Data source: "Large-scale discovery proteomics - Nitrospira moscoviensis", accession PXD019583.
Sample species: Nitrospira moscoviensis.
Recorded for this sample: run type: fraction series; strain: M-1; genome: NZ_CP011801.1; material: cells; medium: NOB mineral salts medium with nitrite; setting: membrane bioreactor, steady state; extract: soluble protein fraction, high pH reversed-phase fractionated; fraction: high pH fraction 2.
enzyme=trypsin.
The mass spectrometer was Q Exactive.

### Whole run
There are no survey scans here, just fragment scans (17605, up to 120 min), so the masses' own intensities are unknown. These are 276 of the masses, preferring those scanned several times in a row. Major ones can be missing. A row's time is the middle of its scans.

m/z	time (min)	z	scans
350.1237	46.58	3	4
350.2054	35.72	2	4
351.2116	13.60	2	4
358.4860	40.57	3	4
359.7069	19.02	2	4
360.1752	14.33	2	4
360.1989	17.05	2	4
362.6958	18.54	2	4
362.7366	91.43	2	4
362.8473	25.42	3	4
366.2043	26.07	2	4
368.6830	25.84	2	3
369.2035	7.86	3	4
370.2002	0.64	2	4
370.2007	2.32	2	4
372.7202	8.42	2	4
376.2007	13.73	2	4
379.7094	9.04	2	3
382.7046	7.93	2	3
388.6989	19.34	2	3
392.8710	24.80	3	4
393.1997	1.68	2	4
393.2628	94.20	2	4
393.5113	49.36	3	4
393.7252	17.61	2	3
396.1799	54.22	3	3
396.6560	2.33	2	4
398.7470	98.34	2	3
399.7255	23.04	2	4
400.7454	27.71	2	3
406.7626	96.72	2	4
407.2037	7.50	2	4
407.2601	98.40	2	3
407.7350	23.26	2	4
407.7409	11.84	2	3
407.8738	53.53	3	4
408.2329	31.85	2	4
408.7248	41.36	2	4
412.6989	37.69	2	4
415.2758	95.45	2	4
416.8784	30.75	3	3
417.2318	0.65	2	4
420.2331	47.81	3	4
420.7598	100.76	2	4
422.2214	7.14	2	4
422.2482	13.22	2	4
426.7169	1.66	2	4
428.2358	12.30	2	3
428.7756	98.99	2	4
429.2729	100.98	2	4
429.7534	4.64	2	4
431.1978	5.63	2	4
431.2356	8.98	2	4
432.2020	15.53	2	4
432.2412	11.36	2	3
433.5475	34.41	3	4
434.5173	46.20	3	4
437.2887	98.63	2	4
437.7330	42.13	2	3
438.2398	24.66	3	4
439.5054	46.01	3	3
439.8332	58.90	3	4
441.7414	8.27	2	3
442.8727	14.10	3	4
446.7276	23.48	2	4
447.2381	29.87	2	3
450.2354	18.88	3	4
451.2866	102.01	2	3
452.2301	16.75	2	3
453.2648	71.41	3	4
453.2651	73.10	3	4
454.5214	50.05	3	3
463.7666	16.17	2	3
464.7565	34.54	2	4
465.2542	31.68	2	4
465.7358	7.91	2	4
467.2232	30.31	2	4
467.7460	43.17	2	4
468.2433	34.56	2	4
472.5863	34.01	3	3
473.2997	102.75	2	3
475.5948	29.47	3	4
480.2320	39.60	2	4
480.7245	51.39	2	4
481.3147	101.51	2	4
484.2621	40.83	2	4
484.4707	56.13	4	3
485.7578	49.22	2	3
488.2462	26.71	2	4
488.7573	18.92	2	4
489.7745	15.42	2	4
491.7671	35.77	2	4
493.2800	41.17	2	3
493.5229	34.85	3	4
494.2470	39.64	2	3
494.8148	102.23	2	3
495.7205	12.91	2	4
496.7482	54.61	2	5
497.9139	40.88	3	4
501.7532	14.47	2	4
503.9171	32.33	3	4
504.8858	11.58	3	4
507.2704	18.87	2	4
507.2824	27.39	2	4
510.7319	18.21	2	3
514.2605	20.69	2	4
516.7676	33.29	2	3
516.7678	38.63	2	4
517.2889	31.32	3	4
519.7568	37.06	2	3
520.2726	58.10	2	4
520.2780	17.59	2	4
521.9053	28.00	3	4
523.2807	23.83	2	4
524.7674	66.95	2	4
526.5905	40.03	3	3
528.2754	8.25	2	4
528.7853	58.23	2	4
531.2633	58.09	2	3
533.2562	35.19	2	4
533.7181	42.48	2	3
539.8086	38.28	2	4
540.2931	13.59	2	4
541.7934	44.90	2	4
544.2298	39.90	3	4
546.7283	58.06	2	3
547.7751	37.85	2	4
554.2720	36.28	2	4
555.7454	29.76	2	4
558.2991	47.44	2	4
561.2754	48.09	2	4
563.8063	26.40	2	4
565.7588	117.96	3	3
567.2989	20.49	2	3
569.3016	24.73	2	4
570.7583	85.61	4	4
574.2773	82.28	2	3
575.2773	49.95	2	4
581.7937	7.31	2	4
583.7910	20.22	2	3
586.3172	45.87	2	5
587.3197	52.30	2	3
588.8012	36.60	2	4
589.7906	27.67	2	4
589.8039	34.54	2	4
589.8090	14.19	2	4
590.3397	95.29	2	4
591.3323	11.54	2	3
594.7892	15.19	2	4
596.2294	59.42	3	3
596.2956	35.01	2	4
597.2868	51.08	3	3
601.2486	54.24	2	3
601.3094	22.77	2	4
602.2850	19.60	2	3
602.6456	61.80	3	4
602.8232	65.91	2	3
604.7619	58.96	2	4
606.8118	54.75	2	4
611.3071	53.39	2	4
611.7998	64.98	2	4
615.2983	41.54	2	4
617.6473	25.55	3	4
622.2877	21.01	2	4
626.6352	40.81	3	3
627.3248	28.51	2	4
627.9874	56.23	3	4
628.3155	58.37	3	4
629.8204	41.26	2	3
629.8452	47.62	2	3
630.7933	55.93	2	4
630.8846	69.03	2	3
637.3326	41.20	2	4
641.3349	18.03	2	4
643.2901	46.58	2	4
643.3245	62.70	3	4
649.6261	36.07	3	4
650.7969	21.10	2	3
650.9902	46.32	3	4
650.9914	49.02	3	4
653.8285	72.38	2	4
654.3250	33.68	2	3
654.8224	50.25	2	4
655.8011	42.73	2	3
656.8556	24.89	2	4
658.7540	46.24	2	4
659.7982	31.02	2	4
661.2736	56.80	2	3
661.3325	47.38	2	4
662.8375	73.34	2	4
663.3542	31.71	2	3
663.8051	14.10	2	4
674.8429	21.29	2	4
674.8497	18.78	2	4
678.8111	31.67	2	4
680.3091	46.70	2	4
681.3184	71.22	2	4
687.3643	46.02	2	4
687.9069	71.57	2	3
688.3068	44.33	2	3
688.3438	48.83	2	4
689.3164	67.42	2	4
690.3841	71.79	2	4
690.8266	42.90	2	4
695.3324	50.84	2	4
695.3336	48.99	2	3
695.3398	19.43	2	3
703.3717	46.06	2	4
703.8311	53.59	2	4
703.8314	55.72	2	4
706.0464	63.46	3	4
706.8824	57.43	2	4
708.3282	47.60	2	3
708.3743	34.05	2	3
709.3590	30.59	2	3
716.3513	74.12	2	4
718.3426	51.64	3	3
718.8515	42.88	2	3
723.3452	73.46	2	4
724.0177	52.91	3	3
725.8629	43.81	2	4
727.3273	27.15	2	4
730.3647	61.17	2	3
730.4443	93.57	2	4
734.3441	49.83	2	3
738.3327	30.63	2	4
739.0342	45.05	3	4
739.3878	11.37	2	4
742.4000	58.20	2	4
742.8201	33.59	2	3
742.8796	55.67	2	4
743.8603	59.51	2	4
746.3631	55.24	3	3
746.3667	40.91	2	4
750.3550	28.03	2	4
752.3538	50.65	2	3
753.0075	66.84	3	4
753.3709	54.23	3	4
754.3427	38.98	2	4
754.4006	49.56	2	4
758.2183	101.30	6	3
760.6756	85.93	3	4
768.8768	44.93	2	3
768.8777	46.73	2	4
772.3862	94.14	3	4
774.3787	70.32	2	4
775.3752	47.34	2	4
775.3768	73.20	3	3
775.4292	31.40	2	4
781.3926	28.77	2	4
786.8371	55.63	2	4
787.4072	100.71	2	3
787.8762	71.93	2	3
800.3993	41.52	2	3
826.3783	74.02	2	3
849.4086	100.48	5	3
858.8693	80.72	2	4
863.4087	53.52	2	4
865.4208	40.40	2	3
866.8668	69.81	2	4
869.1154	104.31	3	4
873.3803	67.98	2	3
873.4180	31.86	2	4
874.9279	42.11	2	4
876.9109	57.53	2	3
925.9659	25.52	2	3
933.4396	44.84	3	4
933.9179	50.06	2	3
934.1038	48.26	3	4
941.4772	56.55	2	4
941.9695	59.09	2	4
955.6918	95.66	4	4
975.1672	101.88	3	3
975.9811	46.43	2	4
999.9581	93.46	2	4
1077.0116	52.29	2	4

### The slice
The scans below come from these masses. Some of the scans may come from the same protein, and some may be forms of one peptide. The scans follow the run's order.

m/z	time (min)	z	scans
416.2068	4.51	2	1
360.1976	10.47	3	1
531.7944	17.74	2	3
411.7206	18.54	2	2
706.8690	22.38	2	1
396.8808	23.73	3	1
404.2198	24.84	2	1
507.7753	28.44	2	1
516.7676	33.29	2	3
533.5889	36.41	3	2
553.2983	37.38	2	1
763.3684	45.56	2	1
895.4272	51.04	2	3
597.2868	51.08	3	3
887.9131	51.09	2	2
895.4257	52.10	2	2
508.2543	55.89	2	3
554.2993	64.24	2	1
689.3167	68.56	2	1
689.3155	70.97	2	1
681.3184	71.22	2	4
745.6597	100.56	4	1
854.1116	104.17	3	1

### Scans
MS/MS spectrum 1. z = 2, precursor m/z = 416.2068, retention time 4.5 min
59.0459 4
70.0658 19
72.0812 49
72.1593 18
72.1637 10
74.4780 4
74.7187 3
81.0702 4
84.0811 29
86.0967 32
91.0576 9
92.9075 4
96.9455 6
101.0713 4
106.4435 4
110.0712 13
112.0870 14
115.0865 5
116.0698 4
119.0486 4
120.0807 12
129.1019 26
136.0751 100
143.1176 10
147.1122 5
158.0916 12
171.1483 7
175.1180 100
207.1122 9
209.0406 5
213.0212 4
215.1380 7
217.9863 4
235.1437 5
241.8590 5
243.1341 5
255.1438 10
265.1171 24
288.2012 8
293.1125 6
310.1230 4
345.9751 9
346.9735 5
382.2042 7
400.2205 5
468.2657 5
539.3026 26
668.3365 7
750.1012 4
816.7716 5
Labelled peaks: 72.0812 = imm(V), 110.0712 = imm(H), 112.0870 = imm(R-NH3), 136.0751 = imm(Y), 158.0916 = y1-NH3, 175.1180 = y1, 265.1171 = a2, 293.1125 = b2, 468.2657 = y4, 539.3026 = y5
Possible sequences:
1. YEAGVHR (95%)
Source protein: Peptide chain release factor 1 (prfA, A0A0K2G8F6)

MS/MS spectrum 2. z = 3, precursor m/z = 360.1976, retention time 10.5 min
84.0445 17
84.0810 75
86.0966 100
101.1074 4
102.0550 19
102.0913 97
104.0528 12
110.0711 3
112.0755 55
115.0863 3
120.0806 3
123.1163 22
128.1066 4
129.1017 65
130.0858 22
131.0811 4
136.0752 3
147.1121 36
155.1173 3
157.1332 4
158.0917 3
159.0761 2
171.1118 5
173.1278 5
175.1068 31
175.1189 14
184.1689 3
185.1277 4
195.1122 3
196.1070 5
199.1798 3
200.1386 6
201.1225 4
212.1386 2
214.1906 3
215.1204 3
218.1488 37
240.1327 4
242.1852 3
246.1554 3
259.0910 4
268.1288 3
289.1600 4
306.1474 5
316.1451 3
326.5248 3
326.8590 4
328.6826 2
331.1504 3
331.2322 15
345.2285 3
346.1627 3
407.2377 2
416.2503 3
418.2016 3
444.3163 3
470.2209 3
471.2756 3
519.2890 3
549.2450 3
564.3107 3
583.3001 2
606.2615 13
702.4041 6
Labelled peaks: 84.0445 = imm(E-H2O), 84.0810 = imm(K-NH3), 86.0966 = imm(L/I), 101.1074 = imm(K), 102.0550 = imm(E), 104.0528 = imm(M), 129.1017 = y1-H2O, 130.0858 = y1-NH3, 147.1121 = y1, 200.1386 = y2-H2O, 201.1225 = y2-NH3, 218.1488 = y2, 331.2322 = y3, 407.2377 = y7-NH3++, 444.3163 = y4, 702.4041 = y6
Possible sequences:
1. M[+15.9949]TKEELIAK (99%)
Source protein: HU, DNA-binding transcriptional regulator, beta subunit (hupB, A0A0K2G735)

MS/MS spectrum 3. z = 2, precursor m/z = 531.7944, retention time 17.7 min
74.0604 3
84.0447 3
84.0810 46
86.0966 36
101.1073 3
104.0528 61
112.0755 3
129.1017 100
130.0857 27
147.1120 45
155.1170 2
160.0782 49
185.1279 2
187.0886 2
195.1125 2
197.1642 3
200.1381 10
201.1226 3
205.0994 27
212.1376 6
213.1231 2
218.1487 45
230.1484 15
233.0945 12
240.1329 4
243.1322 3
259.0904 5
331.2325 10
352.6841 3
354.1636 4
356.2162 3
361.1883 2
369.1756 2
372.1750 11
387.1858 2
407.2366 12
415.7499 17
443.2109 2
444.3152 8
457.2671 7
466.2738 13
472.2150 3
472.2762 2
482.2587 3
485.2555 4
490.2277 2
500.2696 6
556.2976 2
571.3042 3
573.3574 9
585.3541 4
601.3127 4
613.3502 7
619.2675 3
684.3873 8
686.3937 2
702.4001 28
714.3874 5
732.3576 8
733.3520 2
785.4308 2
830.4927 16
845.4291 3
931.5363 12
Against scan 2, the neutral mass is about 16.00 Da lighter. The peaks in common include scan 2's y1, y2, y3, y4 and y6.
Labelled peaks: 74.0604 = imm(T), 84.0447 = imm(E-H2O), 84.0810 = imm(K-NH3), 86.0966 = imm(L/I), 101.1073 = imm(K), 104.0528 = imm(M), 129.1017 = y1-H2O, 130.0857 = y1-NH3, 147.1120 = y1, 185.1279 = internal-IA, 200.1381 = y2-H2O, 201.1226 = y2-NH3, 205.0994 = a2, 212.1376 = internal-TK-H2O, 218.1487 = y2, 230.1484 = internal-TK, 233.0945 = b2, 243.1322 = internal-EL, 259.0904 = internal-EE, 331.2325 = y3, 354.1636 = internal-EEL-H2O, 356.2162 = internal-ELI, 361.1883 = b3, 369.1756 = internal-KEE-H2O, 372.1750 = internal-EEL, 387.1858 = internal-KEE, 407.2366 = y7-NH3++, 415.7499 = y7++, 444.3152 = y4, 457.2671 = y8-H2O++, 466.2738 = y8++, 472.2150 = b4-H2O, 485.2555 = internal-EELI, 490.2277 = b4, 500.2696 = internal-KEEL, 573.3574 = y5, 619.2675 = b5, 684.3873 = y6-H2O, 702.4001 = y6, 732.3576 = b6, 830.4927 = y7, 931.5363 = y8
Possible sequences:
1. MTKEELIAK (99%)
Source protein: HU, DNA-binding transcriptional regulator, beta subunit (hupB, A0A0K2G735)

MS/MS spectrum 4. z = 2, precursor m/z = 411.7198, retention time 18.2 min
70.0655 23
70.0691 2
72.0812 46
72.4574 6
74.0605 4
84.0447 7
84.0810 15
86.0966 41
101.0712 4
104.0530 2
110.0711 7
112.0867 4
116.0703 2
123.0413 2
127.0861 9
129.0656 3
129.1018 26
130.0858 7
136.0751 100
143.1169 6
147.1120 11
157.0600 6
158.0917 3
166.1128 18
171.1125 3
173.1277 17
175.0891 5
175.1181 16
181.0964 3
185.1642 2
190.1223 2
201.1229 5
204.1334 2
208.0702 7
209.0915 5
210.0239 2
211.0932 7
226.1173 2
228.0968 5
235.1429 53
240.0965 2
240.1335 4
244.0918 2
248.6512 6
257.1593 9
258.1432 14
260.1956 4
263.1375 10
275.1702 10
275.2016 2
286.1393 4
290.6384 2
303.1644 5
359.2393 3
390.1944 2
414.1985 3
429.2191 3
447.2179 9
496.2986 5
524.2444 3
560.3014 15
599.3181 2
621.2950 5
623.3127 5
Labelled peaks: 72.0812 = imm(V), 84.0447 = imm(Q-NH3), 84.0810 = imm(K-NH3), 86.0966 = imm(L/I), 101.0712 = imm(Q), 129.1018 = y1-H2O, 130.0858 = y1-NH3, 136.0751 = imm(Y), 143.1169 = internal-LG-CO, 147.1120 = y1, 171.1125 = internal-LG, 235.1429 = a2, 244.0918 = internal-DQ, 257.1593 = y2-H2O, 258.1432 = y2-NH3, 263.1375 = b2, 275.1702 = y2, 286.1393 = internal-LGD, 390.1944 = y3, 414.1985 = internal-LGDQ, 447.2179 = y4, 560.3014 = y5
Possible sequences:
1. YVLGDQK (98%)
Source protein: Methylamine utilization protein MauG (ccA1, A0A0K2G8U7)

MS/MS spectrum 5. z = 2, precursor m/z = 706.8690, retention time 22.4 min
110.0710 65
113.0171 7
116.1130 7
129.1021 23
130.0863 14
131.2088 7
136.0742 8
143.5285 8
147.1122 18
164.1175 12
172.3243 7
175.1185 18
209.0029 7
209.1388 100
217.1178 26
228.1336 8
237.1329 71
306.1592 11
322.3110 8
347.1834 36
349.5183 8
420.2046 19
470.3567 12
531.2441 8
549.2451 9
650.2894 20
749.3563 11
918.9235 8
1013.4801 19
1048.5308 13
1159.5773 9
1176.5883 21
Labelled peaks: 110.0710 = imm(H), 129.1021 = y1-H2O, 130.0863 = y1-NH3, 147.1122 = y1, 209.1388 = a2, 228.1336 = internal-VQ, 237.1329 = b2, 347.1834 = b3-H2O, 420.2046 = y4, 531.2441 = y5-H2O, 549.2451 = y5, 650.2894 = y6, 749.3563 = y7, 1048.5308 = y10, 1159.5773 = y11-NH3, 1176.5883 = y11
Possible sequences:
1. HVQVTVVTESGEK (99%)
Source protein: Gamma-glutamylcyclotransferase (NITMOv2_1740, A0A0K2GB37)

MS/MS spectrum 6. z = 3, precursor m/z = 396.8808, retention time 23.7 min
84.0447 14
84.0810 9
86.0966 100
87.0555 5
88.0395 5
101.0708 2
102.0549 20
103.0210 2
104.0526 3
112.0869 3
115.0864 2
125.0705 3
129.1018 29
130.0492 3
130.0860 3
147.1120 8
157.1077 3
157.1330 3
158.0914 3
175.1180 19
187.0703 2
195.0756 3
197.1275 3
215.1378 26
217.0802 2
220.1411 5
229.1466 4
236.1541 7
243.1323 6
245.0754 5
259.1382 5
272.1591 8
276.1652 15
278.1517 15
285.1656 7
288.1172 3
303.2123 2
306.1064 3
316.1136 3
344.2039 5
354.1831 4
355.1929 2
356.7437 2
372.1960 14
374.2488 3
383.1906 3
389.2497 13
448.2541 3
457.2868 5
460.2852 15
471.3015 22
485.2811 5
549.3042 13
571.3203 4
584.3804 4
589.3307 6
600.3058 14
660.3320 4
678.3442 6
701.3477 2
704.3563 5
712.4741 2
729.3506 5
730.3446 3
Labelled peaks: 84.0447 = imm(E-H2O), 86.0966 = imm(L/I), 88.0395 = imm(D), 101.0708 = imm(Q), 102.0549 = imm(E), 112.0869 = imm(R-NH3), 157.1077 = y1-H2O, 158.0914 = y1-NH3, 175.1180 = y1, 197.1275 = internal-LT-H2O, 215.1378 = internal-LT, 217.0802 = internal-DE-CO, 245.0754 = internal-DE, 259.1382 = y2-NH3, 276.1652 = y2, 285.1656 = b2, 316.1136 = internal-DEA, 344.2039 = a3, 354.1831 = b3-H2O, 372.1960 = b3, 389.2497 = y3, 457.2868 = a4, 460.2852 = y4, 485.2811 = b4, 571.3203 = y5-H2O, 589.3307 = y5, 600.3058 = b5, 704.3563 = y6, 729.3506 = b6
Possible sequences:
1. RQSIDEALTR (99%)
Source protein: DnaK suppressor protein (Modular protein) (dksA, A0A0K2G9N8)

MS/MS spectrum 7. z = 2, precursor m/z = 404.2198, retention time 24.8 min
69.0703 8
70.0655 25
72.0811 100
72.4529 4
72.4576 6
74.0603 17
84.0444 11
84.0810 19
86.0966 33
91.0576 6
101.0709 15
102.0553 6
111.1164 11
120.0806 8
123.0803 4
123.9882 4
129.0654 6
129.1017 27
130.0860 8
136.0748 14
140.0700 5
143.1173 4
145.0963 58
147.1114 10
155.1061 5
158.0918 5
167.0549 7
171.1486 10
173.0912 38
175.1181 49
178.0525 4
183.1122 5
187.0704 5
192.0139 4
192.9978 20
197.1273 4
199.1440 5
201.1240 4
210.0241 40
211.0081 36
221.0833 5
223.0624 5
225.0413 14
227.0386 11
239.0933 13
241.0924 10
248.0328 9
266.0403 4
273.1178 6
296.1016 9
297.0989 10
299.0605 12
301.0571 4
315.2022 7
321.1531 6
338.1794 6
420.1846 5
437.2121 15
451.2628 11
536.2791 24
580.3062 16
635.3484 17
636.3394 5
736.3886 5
Labelled peaks: 72.0811 = imm(V), 84.0444 = imm(E-H2O), 86.0966 = imm(L/I), 101.0709 = a2, 102.0553 = imm(E), 129.0654 = b2, 136.0748 = imm(Y), 158.0918 = y1-NH3, 175.1181 = y1, 321.1531 = y2-NH3, 338.1794 = y2, 451.2628 = y3, 580.3062 = y4, 736.3886 = y6
Possible sequences:
1. AGVEIYR (99%)
Source protein: Transcriptional regulator, NifA subfamily, Fis Family (NITMOv2_4005, A0A0K2GHP8)

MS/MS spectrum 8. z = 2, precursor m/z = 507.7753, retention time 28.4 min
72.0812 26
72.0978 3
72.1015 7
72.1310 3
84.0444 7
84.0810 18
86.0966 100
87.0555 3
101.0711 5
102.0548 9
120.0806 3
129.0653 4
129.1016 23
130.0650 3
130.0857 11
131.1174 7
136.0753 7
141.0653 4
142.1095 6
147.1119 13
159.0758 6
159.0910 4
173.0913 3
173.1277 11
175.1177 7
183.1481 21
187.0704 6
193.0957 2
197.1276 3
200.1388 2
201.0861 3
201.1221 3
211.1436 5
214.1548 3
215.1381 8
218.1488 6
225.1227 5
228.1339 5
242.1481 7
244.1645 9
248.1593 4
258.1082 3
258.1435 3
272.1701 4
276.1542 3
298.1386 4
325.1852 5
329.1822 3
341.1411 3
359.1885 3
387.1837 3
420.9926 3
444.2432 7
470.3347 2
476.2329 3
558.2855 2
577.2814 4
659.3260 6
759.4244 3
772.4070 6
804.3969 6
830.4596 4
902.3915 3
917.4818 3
Labelled peaks: 84.0444 = imm(E-H2O), 84.0810 = imm(K-NH3), 86.0966 = imm(L/I), 87.0555 = imm(N), 102.0548 = imm(E), 129.1016 = y1-H2O, 130.0857 = y1-NH3, 147.1119 = y1, 183.1481 = a2, 211.1436 = b2, 258.1435 = y2-H2O, 276.1542 = y2, 325.1852 = b3, 329.1822 = internal-NLT, 387.1837 = y3-H2O, 476.2329 = y4, 577.2814 = y5, 804.3969 = y7, 917.4818 = y8
Possible sequences:
1. PLNLTAEEK (99%)
Source protein: Methylamine utilization protein MauG (ccA1, A0A0K2G8U7)

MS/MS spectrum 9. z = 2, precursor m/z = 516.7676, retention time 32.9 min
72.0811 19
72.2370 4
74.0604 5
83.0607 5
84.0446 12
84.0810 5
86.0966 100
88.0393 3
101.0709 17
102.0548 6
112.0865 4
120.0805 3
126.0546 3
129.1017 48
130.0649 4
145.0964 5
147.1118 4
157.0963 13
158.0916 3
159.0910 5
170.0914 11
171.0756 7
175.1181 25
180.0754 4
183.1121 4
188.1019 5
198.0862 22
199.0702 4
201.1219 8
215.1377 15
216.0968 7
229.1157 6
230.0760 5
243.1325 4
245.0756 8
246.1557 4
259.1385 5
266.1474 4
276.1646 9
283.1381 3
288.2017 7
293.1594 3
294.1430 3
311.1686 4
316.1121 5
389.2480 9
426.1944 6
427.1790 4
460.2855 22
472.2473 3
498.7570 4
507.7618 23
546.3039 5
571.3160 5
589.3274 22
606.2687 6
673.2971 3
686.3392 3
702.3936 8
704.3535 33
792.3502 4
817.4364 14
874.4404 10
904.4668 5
Against scan 6, the neutral mass is about 156.10 Da lighter. The peaks in common include that scan's y1, y2, y3, y4, y5 and y6. Moved by the same mass: that scan's b3 to 216.0968 (b2 here).
Labelled peaks: 74.0604 = imm(T), 84.0446 = imm(E-H2O), 86.0966 = imm(L/I), 88.0393 = imm(D), 101.0709 = a1, 102.0548 = imm(E), 112.0865 = imm(R-NH3), 158.0916 = y1-NH3, 175.1181 = y1, 183.1121 = internal-SI-H2O, 188.1019 = a2, 198.0862 = b2-H2O, 199.0702 = b2-NH3, 201.1219 = internal-SI, 215.1377 = internal-LT, 216.0968 = b2, 229.1157 = internal-ID, 245.0756 = internal-DE, 259.1385 = y2-NH3, 276.1646 = y2, 311.1686 = b3-H2O, 316.1121 = internal-DEA, 389.2480 = y3, 426.1944 = b4-H2O, 427.1790 = b4-NH3, 460.2855 = y4, 507.7618 = parent-H2O++, 571.3160 = y5-H2O, 589.3274 = y5, 686.3392 = y6-H2O, 704.3535 = y6, 817.4364 = y7, 904.4668 = y8
Possible sequences:
1. QSIDEALTR (99%)
Source protein: DnaK suppressor protein (Modular protein) (dksA, A0A0K2G9N8)

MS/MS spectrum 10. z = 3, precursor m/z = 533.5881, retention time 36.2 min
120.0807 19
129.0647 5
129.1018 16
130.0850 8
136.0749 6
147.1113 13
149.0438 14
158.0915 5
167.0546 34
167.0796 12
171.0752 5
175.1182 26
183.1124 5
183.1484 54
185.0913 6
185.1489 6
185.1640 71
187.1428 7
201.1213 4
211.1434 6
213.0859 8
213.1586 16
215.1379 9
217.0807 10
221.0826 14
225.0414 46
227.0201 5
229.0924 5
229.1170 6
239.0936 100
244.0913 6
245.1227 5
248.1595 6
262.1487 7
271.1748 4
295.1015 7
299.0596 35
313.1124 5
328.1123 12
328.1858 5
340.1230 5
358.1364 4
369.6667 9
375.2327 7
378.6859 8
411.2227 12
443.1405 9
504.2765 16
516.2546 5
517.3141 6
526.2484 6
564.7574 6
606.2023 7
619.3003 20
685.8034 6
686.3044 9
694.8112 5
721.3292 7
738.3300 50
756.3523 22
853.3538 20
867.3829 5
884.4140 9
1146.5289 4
Labelled peaks: 120.0807 = imm(F), 158.0915 = y1-NH3, 175.1182 = y1, 183.1484 = a2, 211.1434 = b2, 245.1227 = y2-NH3, 262.1487 = y2, 340.1230 = internal-ENN-H2O, 358.1364 = internal-ENN, 375.2327 = y3, 378.6859 = y6++, 504.2765 = y4, 516.2546 = y8++, 564.7574 = y9-NH3++, 619.3003 = y5, 685.8034 = y11-H2O++, 686.3044 = y11-NH3++, 694.8112 = y11++, 756.3523 = y6, 867.3829 = y7-NH3, 884.4140 = y7
Possible sequences:
1. PIENNFQHDELSR (99%)
Source protein: Uncharacterized protein (NITMOv2_4505, A0A0K2GJ28)
Likely co-fragmented peptide: VIDPDDYTK (2+, m/z 533.26): 147.1113 = y1, 213.1586 = b2, 248.1595 = y2, 328.1858 = b3, 411.2227 = y3, 526.2484 = y4, 738.3300 = y6, 853.3538 = y7

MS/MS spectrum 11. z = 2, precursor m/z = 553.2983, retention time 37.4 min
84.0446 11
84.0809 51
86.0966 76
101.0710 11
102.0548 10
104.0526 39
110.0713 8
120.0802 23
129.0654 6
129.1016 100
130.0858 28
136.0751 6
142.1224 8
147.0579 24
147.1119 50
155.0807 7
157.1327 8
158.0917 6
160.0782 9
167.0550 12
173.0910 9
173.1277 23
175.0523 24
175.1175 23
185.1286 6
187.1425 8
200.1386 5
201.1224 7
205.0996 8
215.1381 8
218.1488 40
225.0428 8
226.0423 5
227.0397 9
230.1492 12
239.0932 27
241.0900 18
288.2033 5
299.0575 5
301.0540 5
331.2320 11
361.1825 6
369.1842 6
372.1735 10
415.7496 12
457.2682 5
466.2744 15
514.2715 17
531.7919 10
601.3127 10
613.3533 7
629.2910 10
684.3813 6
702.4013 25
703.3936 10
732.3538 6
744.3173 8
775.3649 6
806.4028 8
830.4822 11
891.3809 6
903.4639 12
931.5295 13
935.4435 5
Relative to scan 3, this peptide measures about 43.01 Da heavier. The peaks in common include scan 3's y1, y2, y3, y6, y7++ and y8++. Shifted by that mass: that scan's b6 to 775.3649.
Labelled peaks: 84.0446 = imm(E-H2O), 84.0809 = imm(K-NH3), 86.0966 = imm(L/I), 102.0548 = imm(E), 104.0526 = imm(M), 129.1016 = y1-H2O, 130.0858 = y1-NH3, 147.0579 = a1, 147.1119 = y1, 175.0523 = b1, 200.1386 = y2-H2O, 201.1224 = y2-NH3, 218.1488 = y2, 331.2320 = y3, 372.1735 = internal-EEL, 415.7496 = y7++, 457.2682 = y8-H2O++, 466.2744 = y8++, 684.3813 = y6-H2O, 702.4013 = y6, 775.3649 = b6
Possible sequences:
1. [+43.0058]-MTKEELIAK (90%)
Source protein: HU, DNA-binding transcriptional regulator, beta subunit (hupB, A0A0K2G735)

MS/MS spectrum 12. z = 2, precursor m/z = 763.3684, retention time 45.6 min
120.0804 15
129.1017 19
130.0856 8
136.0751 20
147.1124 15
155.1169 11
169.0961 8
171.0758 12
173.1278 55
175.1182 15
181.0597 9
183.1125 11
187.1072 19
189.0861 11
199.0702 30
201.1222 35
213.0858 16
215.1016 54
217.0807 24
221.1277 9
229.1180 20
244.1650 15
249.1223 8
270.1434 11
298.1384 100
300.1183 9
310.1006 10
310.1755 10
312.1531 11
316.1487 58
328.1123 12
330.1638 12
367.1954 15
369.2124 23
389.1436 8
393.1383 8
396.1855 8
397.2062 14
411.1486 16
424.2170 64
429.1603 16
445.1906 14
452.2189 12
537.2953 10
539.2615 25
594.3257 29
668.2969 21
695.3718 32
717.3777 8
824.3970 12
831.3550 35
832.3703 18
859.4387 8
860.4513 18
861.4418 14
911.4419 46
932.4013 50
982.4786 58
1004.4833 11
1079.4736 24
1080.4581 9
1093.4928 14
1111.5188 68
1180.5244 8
Labelled peaks: 129.1017 = y1-H2O, 130.0856 = y1-NH3, 136.0751 = imm(Y), 147.1124 = y1, 173.1278 = internal-TV-CO, 183.1125 = internal-TV-H2O, 187.1072 = a2, 201.1222 = internal-TV, 215.1016 = b2, 229.1180 = internal-VE, 298.1384 = b3-H2O, 310.1755 = y2, 312.1531 = internal-TVE-H2O, 316.1487 = b3, 330.1638 = internal-TVE, 367.1954 = y3, 397.2062 = b4-H2O, 424.2170 = y4, 445.1906 = internal-DTVE, 537.2953 = y5, 594.3257 = y6, 695.3718 = y7, 911.4419 = y9, 982.4786 = y10, 1111.5188 = y11
Possible sequences:
1. VDTVEASETGIGGYK (99%)
Source protein: Peptide chain release factor 1 (prfA, A0A0K2G8F6)
Likely co-fragmented peptide: ESETFTYESYNR (2+, m/z 763.32): 175.1182 = y1, 217.0807 = b2, 668.2969 = y5, 831.3550 = y6, 932.4013 = y7, 1079.4736 = y8, 1180.5244 = y9

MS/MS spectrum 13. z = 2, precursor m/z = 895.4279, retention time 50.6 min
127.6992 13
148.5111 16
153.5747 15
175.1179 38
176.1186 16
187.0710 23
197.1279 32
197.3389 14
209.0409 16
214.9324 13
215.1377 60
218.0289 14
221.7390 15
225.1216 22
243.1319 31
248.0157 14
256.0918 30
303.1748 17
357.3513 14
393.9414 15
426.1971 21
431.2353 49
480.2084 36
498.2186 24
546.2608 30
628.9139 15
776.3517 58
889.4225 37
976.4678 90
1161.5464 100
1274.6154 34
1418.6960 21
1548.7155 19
Labelled peaks: 175.1179 = y1, 187.0710 = internal-EG, 215.1377 = a2, 225.1216 = b2-H2O, 243.1319 = b2, 303.1748 = y2, 431.2353 = y3, 498.2186 = b5-H2O, 546.2608 = y4, 776.3517 = y6, 889.4225 = y7, 976.4678 = y8, 1161.5464 = y10, 1274.6154 = y11, 1418.6960 = y13
Possible sequences:
1. EIEGSLGQSLTEDQQR (99%)
Source protein: DnaK suppressor protein (Modular protein) (dksA, A0A0K2G9N8)

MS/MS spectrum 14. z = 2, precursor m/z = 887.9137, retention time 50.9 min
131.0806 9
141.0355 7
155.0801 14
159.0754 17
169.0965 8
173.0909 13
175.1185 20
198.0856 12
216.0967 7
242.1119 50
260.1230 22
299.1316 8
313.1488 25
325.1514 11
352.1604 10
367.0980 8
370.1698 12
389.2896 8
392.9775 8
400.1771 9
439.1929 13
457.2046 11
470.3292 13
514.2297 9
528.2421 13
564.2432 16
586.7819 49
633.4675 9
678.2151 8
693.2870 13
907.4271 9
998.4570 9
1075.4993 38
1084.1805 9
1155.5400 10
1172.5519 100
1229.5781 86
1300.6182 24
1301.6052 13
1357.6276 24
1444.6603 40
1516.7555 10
Labelled peaks: 131.0806 = a2, 155.0801 = internal-GP, 159.0754 = b2, 169.0965 = internal-PA, 173.0909 = internal-AT, 175.1185 = y1, 198.0856 = internal-ASG-H2O, 216.0967 = internal-ASG, 242.1119 = b3-H2O, 260.1230 = b3, 313.1488 = b4-H2O, 400.1771 = b5-H2O, 457.2046 = b6-H2O, 528.2421 = b7-H2O, 564.2432 = y4, 586.7819 = y10++, 693.2870 = y5, 907.4271 = y7, 1075.4993 = y9, 1155.5400 = y10-NH3, 1172.5519 = y10, 1229.5781 = y11, 1300.6182 = y12, 1357.6276 = y13, 1444.6603 = y14
Possible sequences:
1. SATASGAGPPATLEEMER (99%)
Source protein: Transcriptional regulator, NifA subfamily, Fis Family (NITMOv2_4005, A0A0K2GHP8)

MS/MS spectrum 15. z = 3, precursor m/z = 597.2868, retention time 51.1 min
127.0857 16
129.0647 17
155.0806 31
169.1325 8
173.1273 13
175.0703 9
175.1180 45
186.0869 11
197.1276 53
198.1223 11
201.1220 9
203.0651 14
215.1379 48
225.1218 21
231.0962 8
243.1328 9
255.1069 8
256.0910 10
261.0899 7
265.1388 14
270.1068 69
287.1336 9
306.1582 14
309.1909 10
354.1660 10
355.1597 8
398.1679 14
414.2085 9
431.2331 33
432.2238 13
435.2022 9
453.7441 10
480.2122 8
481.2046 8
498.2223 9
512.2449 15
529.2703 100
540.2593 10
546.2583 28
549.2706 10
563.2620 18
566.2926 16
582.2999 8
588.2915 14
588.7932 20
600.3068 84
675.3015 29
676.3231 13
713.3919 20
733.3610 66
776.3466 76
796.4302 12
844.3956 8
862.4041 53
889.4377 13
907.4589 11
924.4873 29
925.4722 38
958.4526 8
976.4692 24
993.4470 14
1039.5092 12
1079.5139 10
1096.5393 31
The same neutral mass as scan 13, in a different charge state and at about the same time. The peaks in common include scan 13's b2, y1, y3, y4, y6, y7 and y8.
Labelled peaks: 175.1180 = y1, 215.1379 = a2, 225.1218 = b2-H2O, 243.1328 = b2, 354.1660 = b3-H2O, 414.2085 = y3-NH3, 431.2331 = y3, 498.2223 = b5-H2O, 546.2583 = y4, 675.3015 = y5, 776.3466 = y6, 889.4377 = y7, 958.4526 = y8-H2O, 976.4692 = y8
Possible sequences:
1. EIEGSLGQSLTEDQQR (99%)
Source protein: DnaK suppressor protein (Modular protein) (dksA, A0A0K2G9N8)

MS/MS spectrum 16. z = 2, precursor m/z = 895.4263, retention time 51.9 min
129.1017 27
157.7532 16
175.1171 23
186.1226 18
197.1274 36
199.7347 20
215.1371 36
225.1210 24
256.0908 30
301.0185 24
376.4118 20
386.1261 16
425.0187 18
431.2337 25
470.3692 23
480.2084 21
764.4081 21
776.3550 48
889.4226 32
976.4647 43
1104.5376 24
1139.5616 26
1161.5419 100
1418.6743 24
The same neutral mass as scan 15, in a different charge state. Shared peaks include scan 15's y1, y3, y6, y7 and y8.
Labelled peaks: 175.1171 = y1, 215.1371 = a2, 225.1210 = b2-H2O, 431.2337 = y3, 776.3550 = y6, 889.4226 = y7, 976.4647 = y8, 1104.5376 = y9, 1161.5419 = y10, 1418.6743 = y13
Possible sequences:
1. EIEGSLGQSLTEDQQR (99%)
Source protein: DnaK suppressor protein (Modular protein) (dksA, A0A0K2G9N8)

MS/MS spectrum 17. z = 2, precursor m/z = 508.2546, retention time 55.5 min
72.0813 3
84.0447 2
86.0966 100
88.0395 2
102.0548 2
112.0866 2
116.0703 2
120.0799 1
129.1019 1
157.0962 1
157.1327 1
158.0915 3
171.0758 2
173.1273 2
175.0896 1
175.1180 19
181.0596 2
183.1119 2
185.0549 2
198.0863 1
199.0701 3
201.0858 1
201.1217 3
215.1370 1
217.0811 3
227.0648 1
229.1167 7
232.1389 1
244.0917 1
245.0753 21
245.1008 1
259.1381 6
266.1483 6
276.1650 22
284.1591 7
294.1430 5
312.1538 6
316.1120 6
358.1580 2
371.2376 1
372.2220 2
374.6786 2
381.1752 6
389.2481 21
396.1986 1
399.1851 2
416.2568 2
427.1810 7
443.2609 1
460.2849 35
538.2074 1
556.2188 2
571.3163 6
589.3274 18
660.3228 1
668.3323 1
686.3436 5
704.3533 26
Relative to scan 9, the neutral mass is about 17.03 Da lighter. Recurring here: that scan's y1, y2, y3, y4, y5 and y6. Shifted by that mass: scan 9's b2 to 199.0701.
Labelled peaks: 84.0447 = a1, 86.0966 = imm(L/I), 88.0395 = imm(D), 102.0548 = imm(E), 112.0866 = imm(R-NH3), 158.0915 = y1-NH3, 171.0758 = a2, 173.1273 = internal-SI-CO, 175.1180 = y1, 181.0596 = b2-H2O, 183.1119 = internal-SI-H2O, 199.0701 = b2, 201.0858 = internal-EA, 201.1217 = internal-SI, 215.1370 = internal-LT, 217.0811 = internal-DE-CO, 227.0648 = internal-DE-H2O, 229.1167 = internal-ID, 245.0753 = internal-DE, 259.1381 = y2-NH3, 276.1650 = y2, 284.1591 = a3, 294.1430 = b3-H2O, 312.1538 = b3, 316.1120 = internal-DEA, 358.1580 = internal-IDE, 371.2376 = y3-H2O, 372.2220 = y3-NH3, 389.2481 = y3, 399.1851 = a4, 427.1810 = b4, 443.2609 = y4-NH3, 460.2849 = y4, 538.2074 = b5-H2O, 556.2188 = b5, 571.3163 = y5-H2O, 589.3274 = y5, 686.3436 = y6-H2O, 704.3533 = y6
Possible sequences:
1. [-17.0265]-QSIDEALTR (99%)
Source protein: DnaK suppressor protein (Modular protein) (dksA, A0A0K2G9N8)

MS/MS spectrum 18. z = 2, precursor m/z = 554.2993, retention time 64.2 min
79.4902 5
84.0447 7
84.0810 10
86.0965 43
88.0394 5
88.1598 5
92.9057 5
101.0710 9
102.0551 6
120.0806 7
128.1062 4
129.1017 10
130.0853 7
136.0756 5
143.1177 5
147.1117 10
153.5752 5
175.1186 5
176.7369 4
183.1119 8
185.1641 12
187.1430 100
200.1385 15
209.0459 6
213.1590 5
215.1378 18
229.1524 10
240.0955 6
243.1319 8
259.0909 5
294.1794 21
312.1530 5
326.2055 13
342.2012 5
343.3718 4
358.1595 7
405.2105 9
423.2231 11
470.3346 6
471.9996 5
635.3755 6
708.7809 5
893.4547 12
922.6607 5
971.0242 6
Labelled peaks: 84.0447 = imm(E-H2O), 84.0810 = imm(K-NH3), 86.0965 = imm(L/I), 102.0551 = imm(E), 120.0806 = imm(F), 129.1017 = y1-H2O, 130.0853 = y1-NH3, 147.1117 = y1, 185.1641 = internal-VI-CO, 187.1430 = a2, 213.1590 = internal-VI, 215.1378 = b2, 243.1319 = internal-LE, 259.0909 = internal-EE, 294.1794 = y2, 342.2012 = internal-EVI, 358.1595 = internal-EEV, 405.2105 = y3-H2O, 423.2231 = y3, 635.3755 = y5, 893.4547 = y7
Possible sequences:
1. TLEEVIEFK (99%)
Source protein: Methylamine utilization protein MauG (ccA1, A0A0K2G8U7)

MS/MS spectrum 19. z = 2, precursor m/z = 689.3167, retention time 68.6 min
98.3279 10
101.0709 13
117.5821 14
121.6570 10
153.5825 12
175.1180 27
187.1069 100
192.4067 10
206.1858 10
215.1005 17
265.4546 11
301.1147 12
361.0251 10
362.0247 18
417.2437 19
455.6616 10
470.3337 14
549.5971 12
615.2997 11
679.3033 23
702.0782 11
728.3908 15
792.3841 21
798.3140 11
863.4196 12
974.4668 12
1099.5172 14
Labelled peaks: 101.0709 = imm(Q), 175.1180 = y1, 187.1069 = a2, 215.1005 = b2, 417.2437 = y3, 679.3033 = y5, 728.3908 = y6-CH4SO, 792.3841 = y6, 863.4196 = y7, 974.4668 = y8-NH3
Possible sequences:
1. DVGDQALM[+15.9949]DLER (99%)
Source protein: DnaK suppressor protein (Modular protein) (dksA, A0A0K2G9N8)

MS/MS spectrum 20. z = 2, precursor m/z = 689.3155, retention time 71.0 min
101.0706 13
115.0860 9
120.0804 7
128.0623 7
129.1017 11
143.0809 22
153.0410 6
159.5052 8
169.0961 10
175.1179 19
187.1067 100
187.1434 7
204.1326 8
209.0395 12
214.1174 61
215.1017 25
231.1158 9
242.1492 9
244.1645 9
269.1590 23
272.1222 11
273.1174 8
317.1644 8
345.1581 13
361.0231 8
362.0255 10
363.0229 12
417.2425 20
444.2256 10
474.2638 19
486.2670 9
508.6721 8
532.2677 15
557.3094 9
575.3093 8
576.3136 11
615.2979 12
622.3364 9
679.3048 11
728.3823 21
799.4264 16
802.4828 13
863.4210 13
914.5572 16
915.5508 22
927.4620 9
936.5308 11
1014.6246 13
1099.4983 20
The same precursor as scan 19, but 2 min later. Recurring here: scan 19's b2, y1, y3, y5 and y7.
Labelled peaks: 101.0706 = imm(Q), 175.1179 = y1, 187.1067 = a2, 215.1017 = b2, 272.1222 = b3, 417.2425 = y3, 532.2677 = y4, 679.3048 = y5, 799.4264 = y7-CH4SO, 863.4210 = y7
Possible sequences:
1. DVGDQALM[+15.9949]DLER (99%)
Source protein: DnaK suppressor protein (Modular protein) (dksA, A0A0K2G9N8)

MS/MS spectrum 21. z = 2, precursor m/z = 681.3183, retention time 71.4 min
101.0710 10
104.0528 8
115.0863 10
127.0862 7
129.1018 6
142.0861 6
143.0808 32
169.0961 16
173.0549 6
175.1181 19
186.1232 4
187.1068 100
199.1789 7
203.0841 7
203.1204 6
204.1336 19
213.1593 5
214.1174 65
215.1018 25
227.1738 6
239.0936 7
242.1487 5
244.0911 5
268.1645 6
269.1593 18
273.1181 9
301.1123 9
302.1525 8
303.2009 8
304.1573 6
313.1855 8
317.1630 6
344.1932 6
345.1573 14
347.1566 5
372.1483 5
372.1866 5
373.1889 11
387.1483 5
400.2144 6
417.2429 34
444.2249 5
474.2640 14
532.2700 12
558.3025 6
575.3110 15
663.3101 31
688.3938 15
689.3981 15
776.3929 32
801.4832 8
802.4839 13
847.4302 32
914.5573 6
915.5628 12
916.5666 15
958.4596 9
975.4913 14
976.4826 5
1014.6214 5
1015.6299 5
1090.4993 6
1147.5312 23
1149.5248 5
Compared with scan 20, this peptide measures about 15.99 Da lighter. Recurring here: that scan's b2, y1, y3 and y4. Shifted by that mass: that scan's y5 to 663.3101, y7 to 847.4302.
Labelled peaks: 101.0710 = imm(Q), 104.0528 = imm(M), 173.0549 = internal-GD, 175.1181 = y1, 187.1068 = a2, 215.1018 = b2, 244.0911 = internal-DQ, 301.1123 = internal-GDQ, 304.1573 = y2, 313.1855 = internal-QAL, 372.1483 = internal-GDQA, 387.1483 = b4, 400.2144 = y3-NH3, 417.2429 = y3, 444.2249 = internal-QALM, 532.2700 = y4, 663.3101 = y5, 776.3929 = y6, 847.4302 = y7, 958.4596 = y8-NH3, 975.4913 = y8, 1147.5312 = y10
Possible sequences:
1. DVGDQALMDLER (99%)
Source protein: DnaK suppressor protein (Modular protein) (dksA, A0A0K2G9N8)

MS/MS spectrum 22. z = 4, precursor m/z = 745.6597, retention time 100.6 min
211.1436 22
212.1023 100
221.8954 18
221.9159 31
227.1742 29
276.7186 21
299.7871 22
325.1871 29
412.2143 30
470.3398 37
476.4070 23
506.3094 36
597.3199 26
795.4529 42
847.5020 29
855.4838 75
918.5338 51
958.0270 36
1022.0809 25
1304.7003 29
Labelled peaks: 325.1871 = internal-PNL, 506.3094 = y4, 795.4529 = y14++, 847.5020 = y7, 918.5338 = y8, 1304.7003 = y11
Possible sequences:
1. ANPNLSPLMKPLNLTAEEKADLIAFLR (60%)
Source protein: Methylamine utilization protein MauG (ccA1, A0A0K2G8U7), if the peptide is right

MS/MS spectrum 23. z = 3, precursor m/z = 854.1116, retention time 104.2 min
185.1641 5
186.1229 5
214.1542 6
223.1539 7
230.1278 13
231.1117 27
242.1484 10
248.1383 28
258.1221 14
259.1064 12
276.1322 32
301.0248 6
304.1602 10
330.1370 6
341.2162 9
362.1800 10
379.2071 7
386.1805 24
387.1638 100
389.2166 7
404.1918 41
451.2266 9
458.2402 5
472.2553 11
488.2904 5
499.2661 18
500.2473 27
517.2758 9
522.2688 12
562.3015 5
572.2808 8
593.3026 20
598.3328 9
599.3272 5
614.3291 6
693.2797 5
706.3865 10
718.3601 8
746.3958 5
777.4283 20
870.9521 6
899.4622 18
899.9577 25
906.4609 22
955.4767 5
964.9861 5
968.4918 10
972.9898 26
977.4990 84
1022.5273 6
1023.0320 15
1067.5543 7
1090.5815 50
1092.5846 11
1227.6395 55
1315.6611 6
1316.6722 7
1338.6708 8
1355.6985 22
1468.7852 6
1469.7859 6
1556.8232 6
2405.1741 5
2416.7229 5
Labelled peaks: 214.1542 = internal-QL-CO, 242.1484 = internal-QL, 248.1383 = a2, 258.1221 = b2-H2O, 259.1064 = b2-NH3, 276.1322 = b2, 304.1602 = y2, 341.2162 = internal-QLV, 379.2071 = internal-LQH, 386.1805 = b3-H2O, 387.1638 = b3-NH3, 389.2166 = y7++, 404.1918 = b3, 451.2266 = y3, 499.2661 = b4-H2O, 500.2473 = b4-NH3, 517.2758 = b4, 522.2688 = y4, 593.3026 = y5, 598.3328 = b5-H2O, 599.3272 = b5-NH3, 614.3291 = y11++, 706.3865 = y6, 746.3958 = b6-NH3, 777.4283 = y7, 870.9521 = y17++, 899.4622 = y18++, 899.9577 = y18++ isotope, 906.4609 = y8, 972.9898 = y19++, 977.4990 = y9, 1022.5273 = y20++, 1023.0320 = y20++ isotope, 1090.5815 = y10, 1227.6395 = y11, 1315.6611 = b13-H2O, 1316.6722 = b13-NH3, 1338.6708 = y12-NH3, 1355.6985 = y12, 1468.7852 = y13, 1469.7859 = y13 isotope
Possible sequences:
1. QFQLVFGGGASLQHIAEAIAAFER (99%)
Source protein: Methylamine utilization protein MauG (ccA1, A0A0K2G8U7)

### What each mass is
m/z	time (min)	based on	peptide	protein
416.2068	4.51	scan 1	YEAGVHR	prfA
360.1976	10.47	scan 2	M[+15.9949]TKEELIAK	hupB
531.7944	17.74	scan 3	MTKEELIAK	hupB
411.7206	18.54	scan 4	YVLGDQK	ccA1
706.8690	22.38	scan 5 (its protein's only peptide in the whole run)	HVQVTVVTESGEK	Gamma-glutamylcyclotransferase (A0A0K2GB37) (rests on one peptide)
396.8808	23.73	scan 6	RQSIDEALTR	dksA
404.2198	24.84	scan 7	AGVEIYR	Transcriptional regulator, NifA subfamily, Fis Family (A0A0K2GHP8)
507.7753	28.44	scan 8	PLNLTAEEK	ccA1
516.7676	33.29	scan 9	QSIDEALTR	dksA
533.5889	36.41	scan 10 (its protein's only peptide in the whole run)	PIENNFQHDELSR	Uncharacterized protein (A0A0K2GJ28) (rests on one peptide)
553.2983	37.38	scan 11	[+43.0058]-MTKEELIAK	hupB
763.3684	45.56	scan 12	VDTVEASETGIGGYK	prfA
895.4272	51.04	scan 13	EIEGSLGQSLTEDQQR	dksA
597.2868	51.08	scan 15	EIEGSLGQSLTEDQQR	dksA
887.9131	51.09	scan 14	SATASGAGPPATLEEMER	Transcriptional regulator, NifA subfamily, Fis Family (A0A0K2GHP8)
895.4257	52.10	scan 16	EIEGSLGQSLTEDQQR	dksA
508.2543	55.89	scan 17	[-17.0265]-QSIDEALTR	dksA
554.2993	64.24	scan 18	TLEEVIEFK	ccA1
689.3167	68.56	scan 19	DVGDQALM[+15.9949]DLER	dksA
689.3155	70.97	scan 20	DVGDQALM[+15.9949]DLER	dksA
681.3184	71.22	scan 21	DVGDQALMDLER	dksA
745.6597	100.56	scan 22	ANPNLSPLMKPLNLTAEEKADLIAFLR (uncertain)	ccA1, if the peptide is right
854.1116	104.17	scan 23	QFQLVFGGGASLQHIAEAIAAFER	ccA1

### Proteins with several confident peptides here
- Scans 1 and 12: 2 peptides of Peptide chain release factor 1 (prfA, A0A0K2G8F6). These scans cover residues 150-164 and 181-187 of its 359 residues.
- Scans 4, 8, 18 and 23: 4 peptides of Methylamine utilization protein MauG (ccA1, A0A0K2G8U7). These scans cover residues 149-172, 184-190, 275-283 and 299-307 of its 331 residues. Scan 22 may belong here too.
- Scans 6, 9, 13, 15, 16, 17, 19, 20 and 21: 4 peptides of DnaK suppressor protein (Modular protein) (dksA, A0A0K2G9N8). These scans cover residues 77-92, 99-110 and 124-133 of its 183 residues.
- Scans 7 and 14: 2 peptides of Transcriptional regulator, NifA subfamily, Fis Family (NITMOv2_4005, A0A0K2GHP8). These scans cover residues 166-172 and 735-752 of its 797 residues.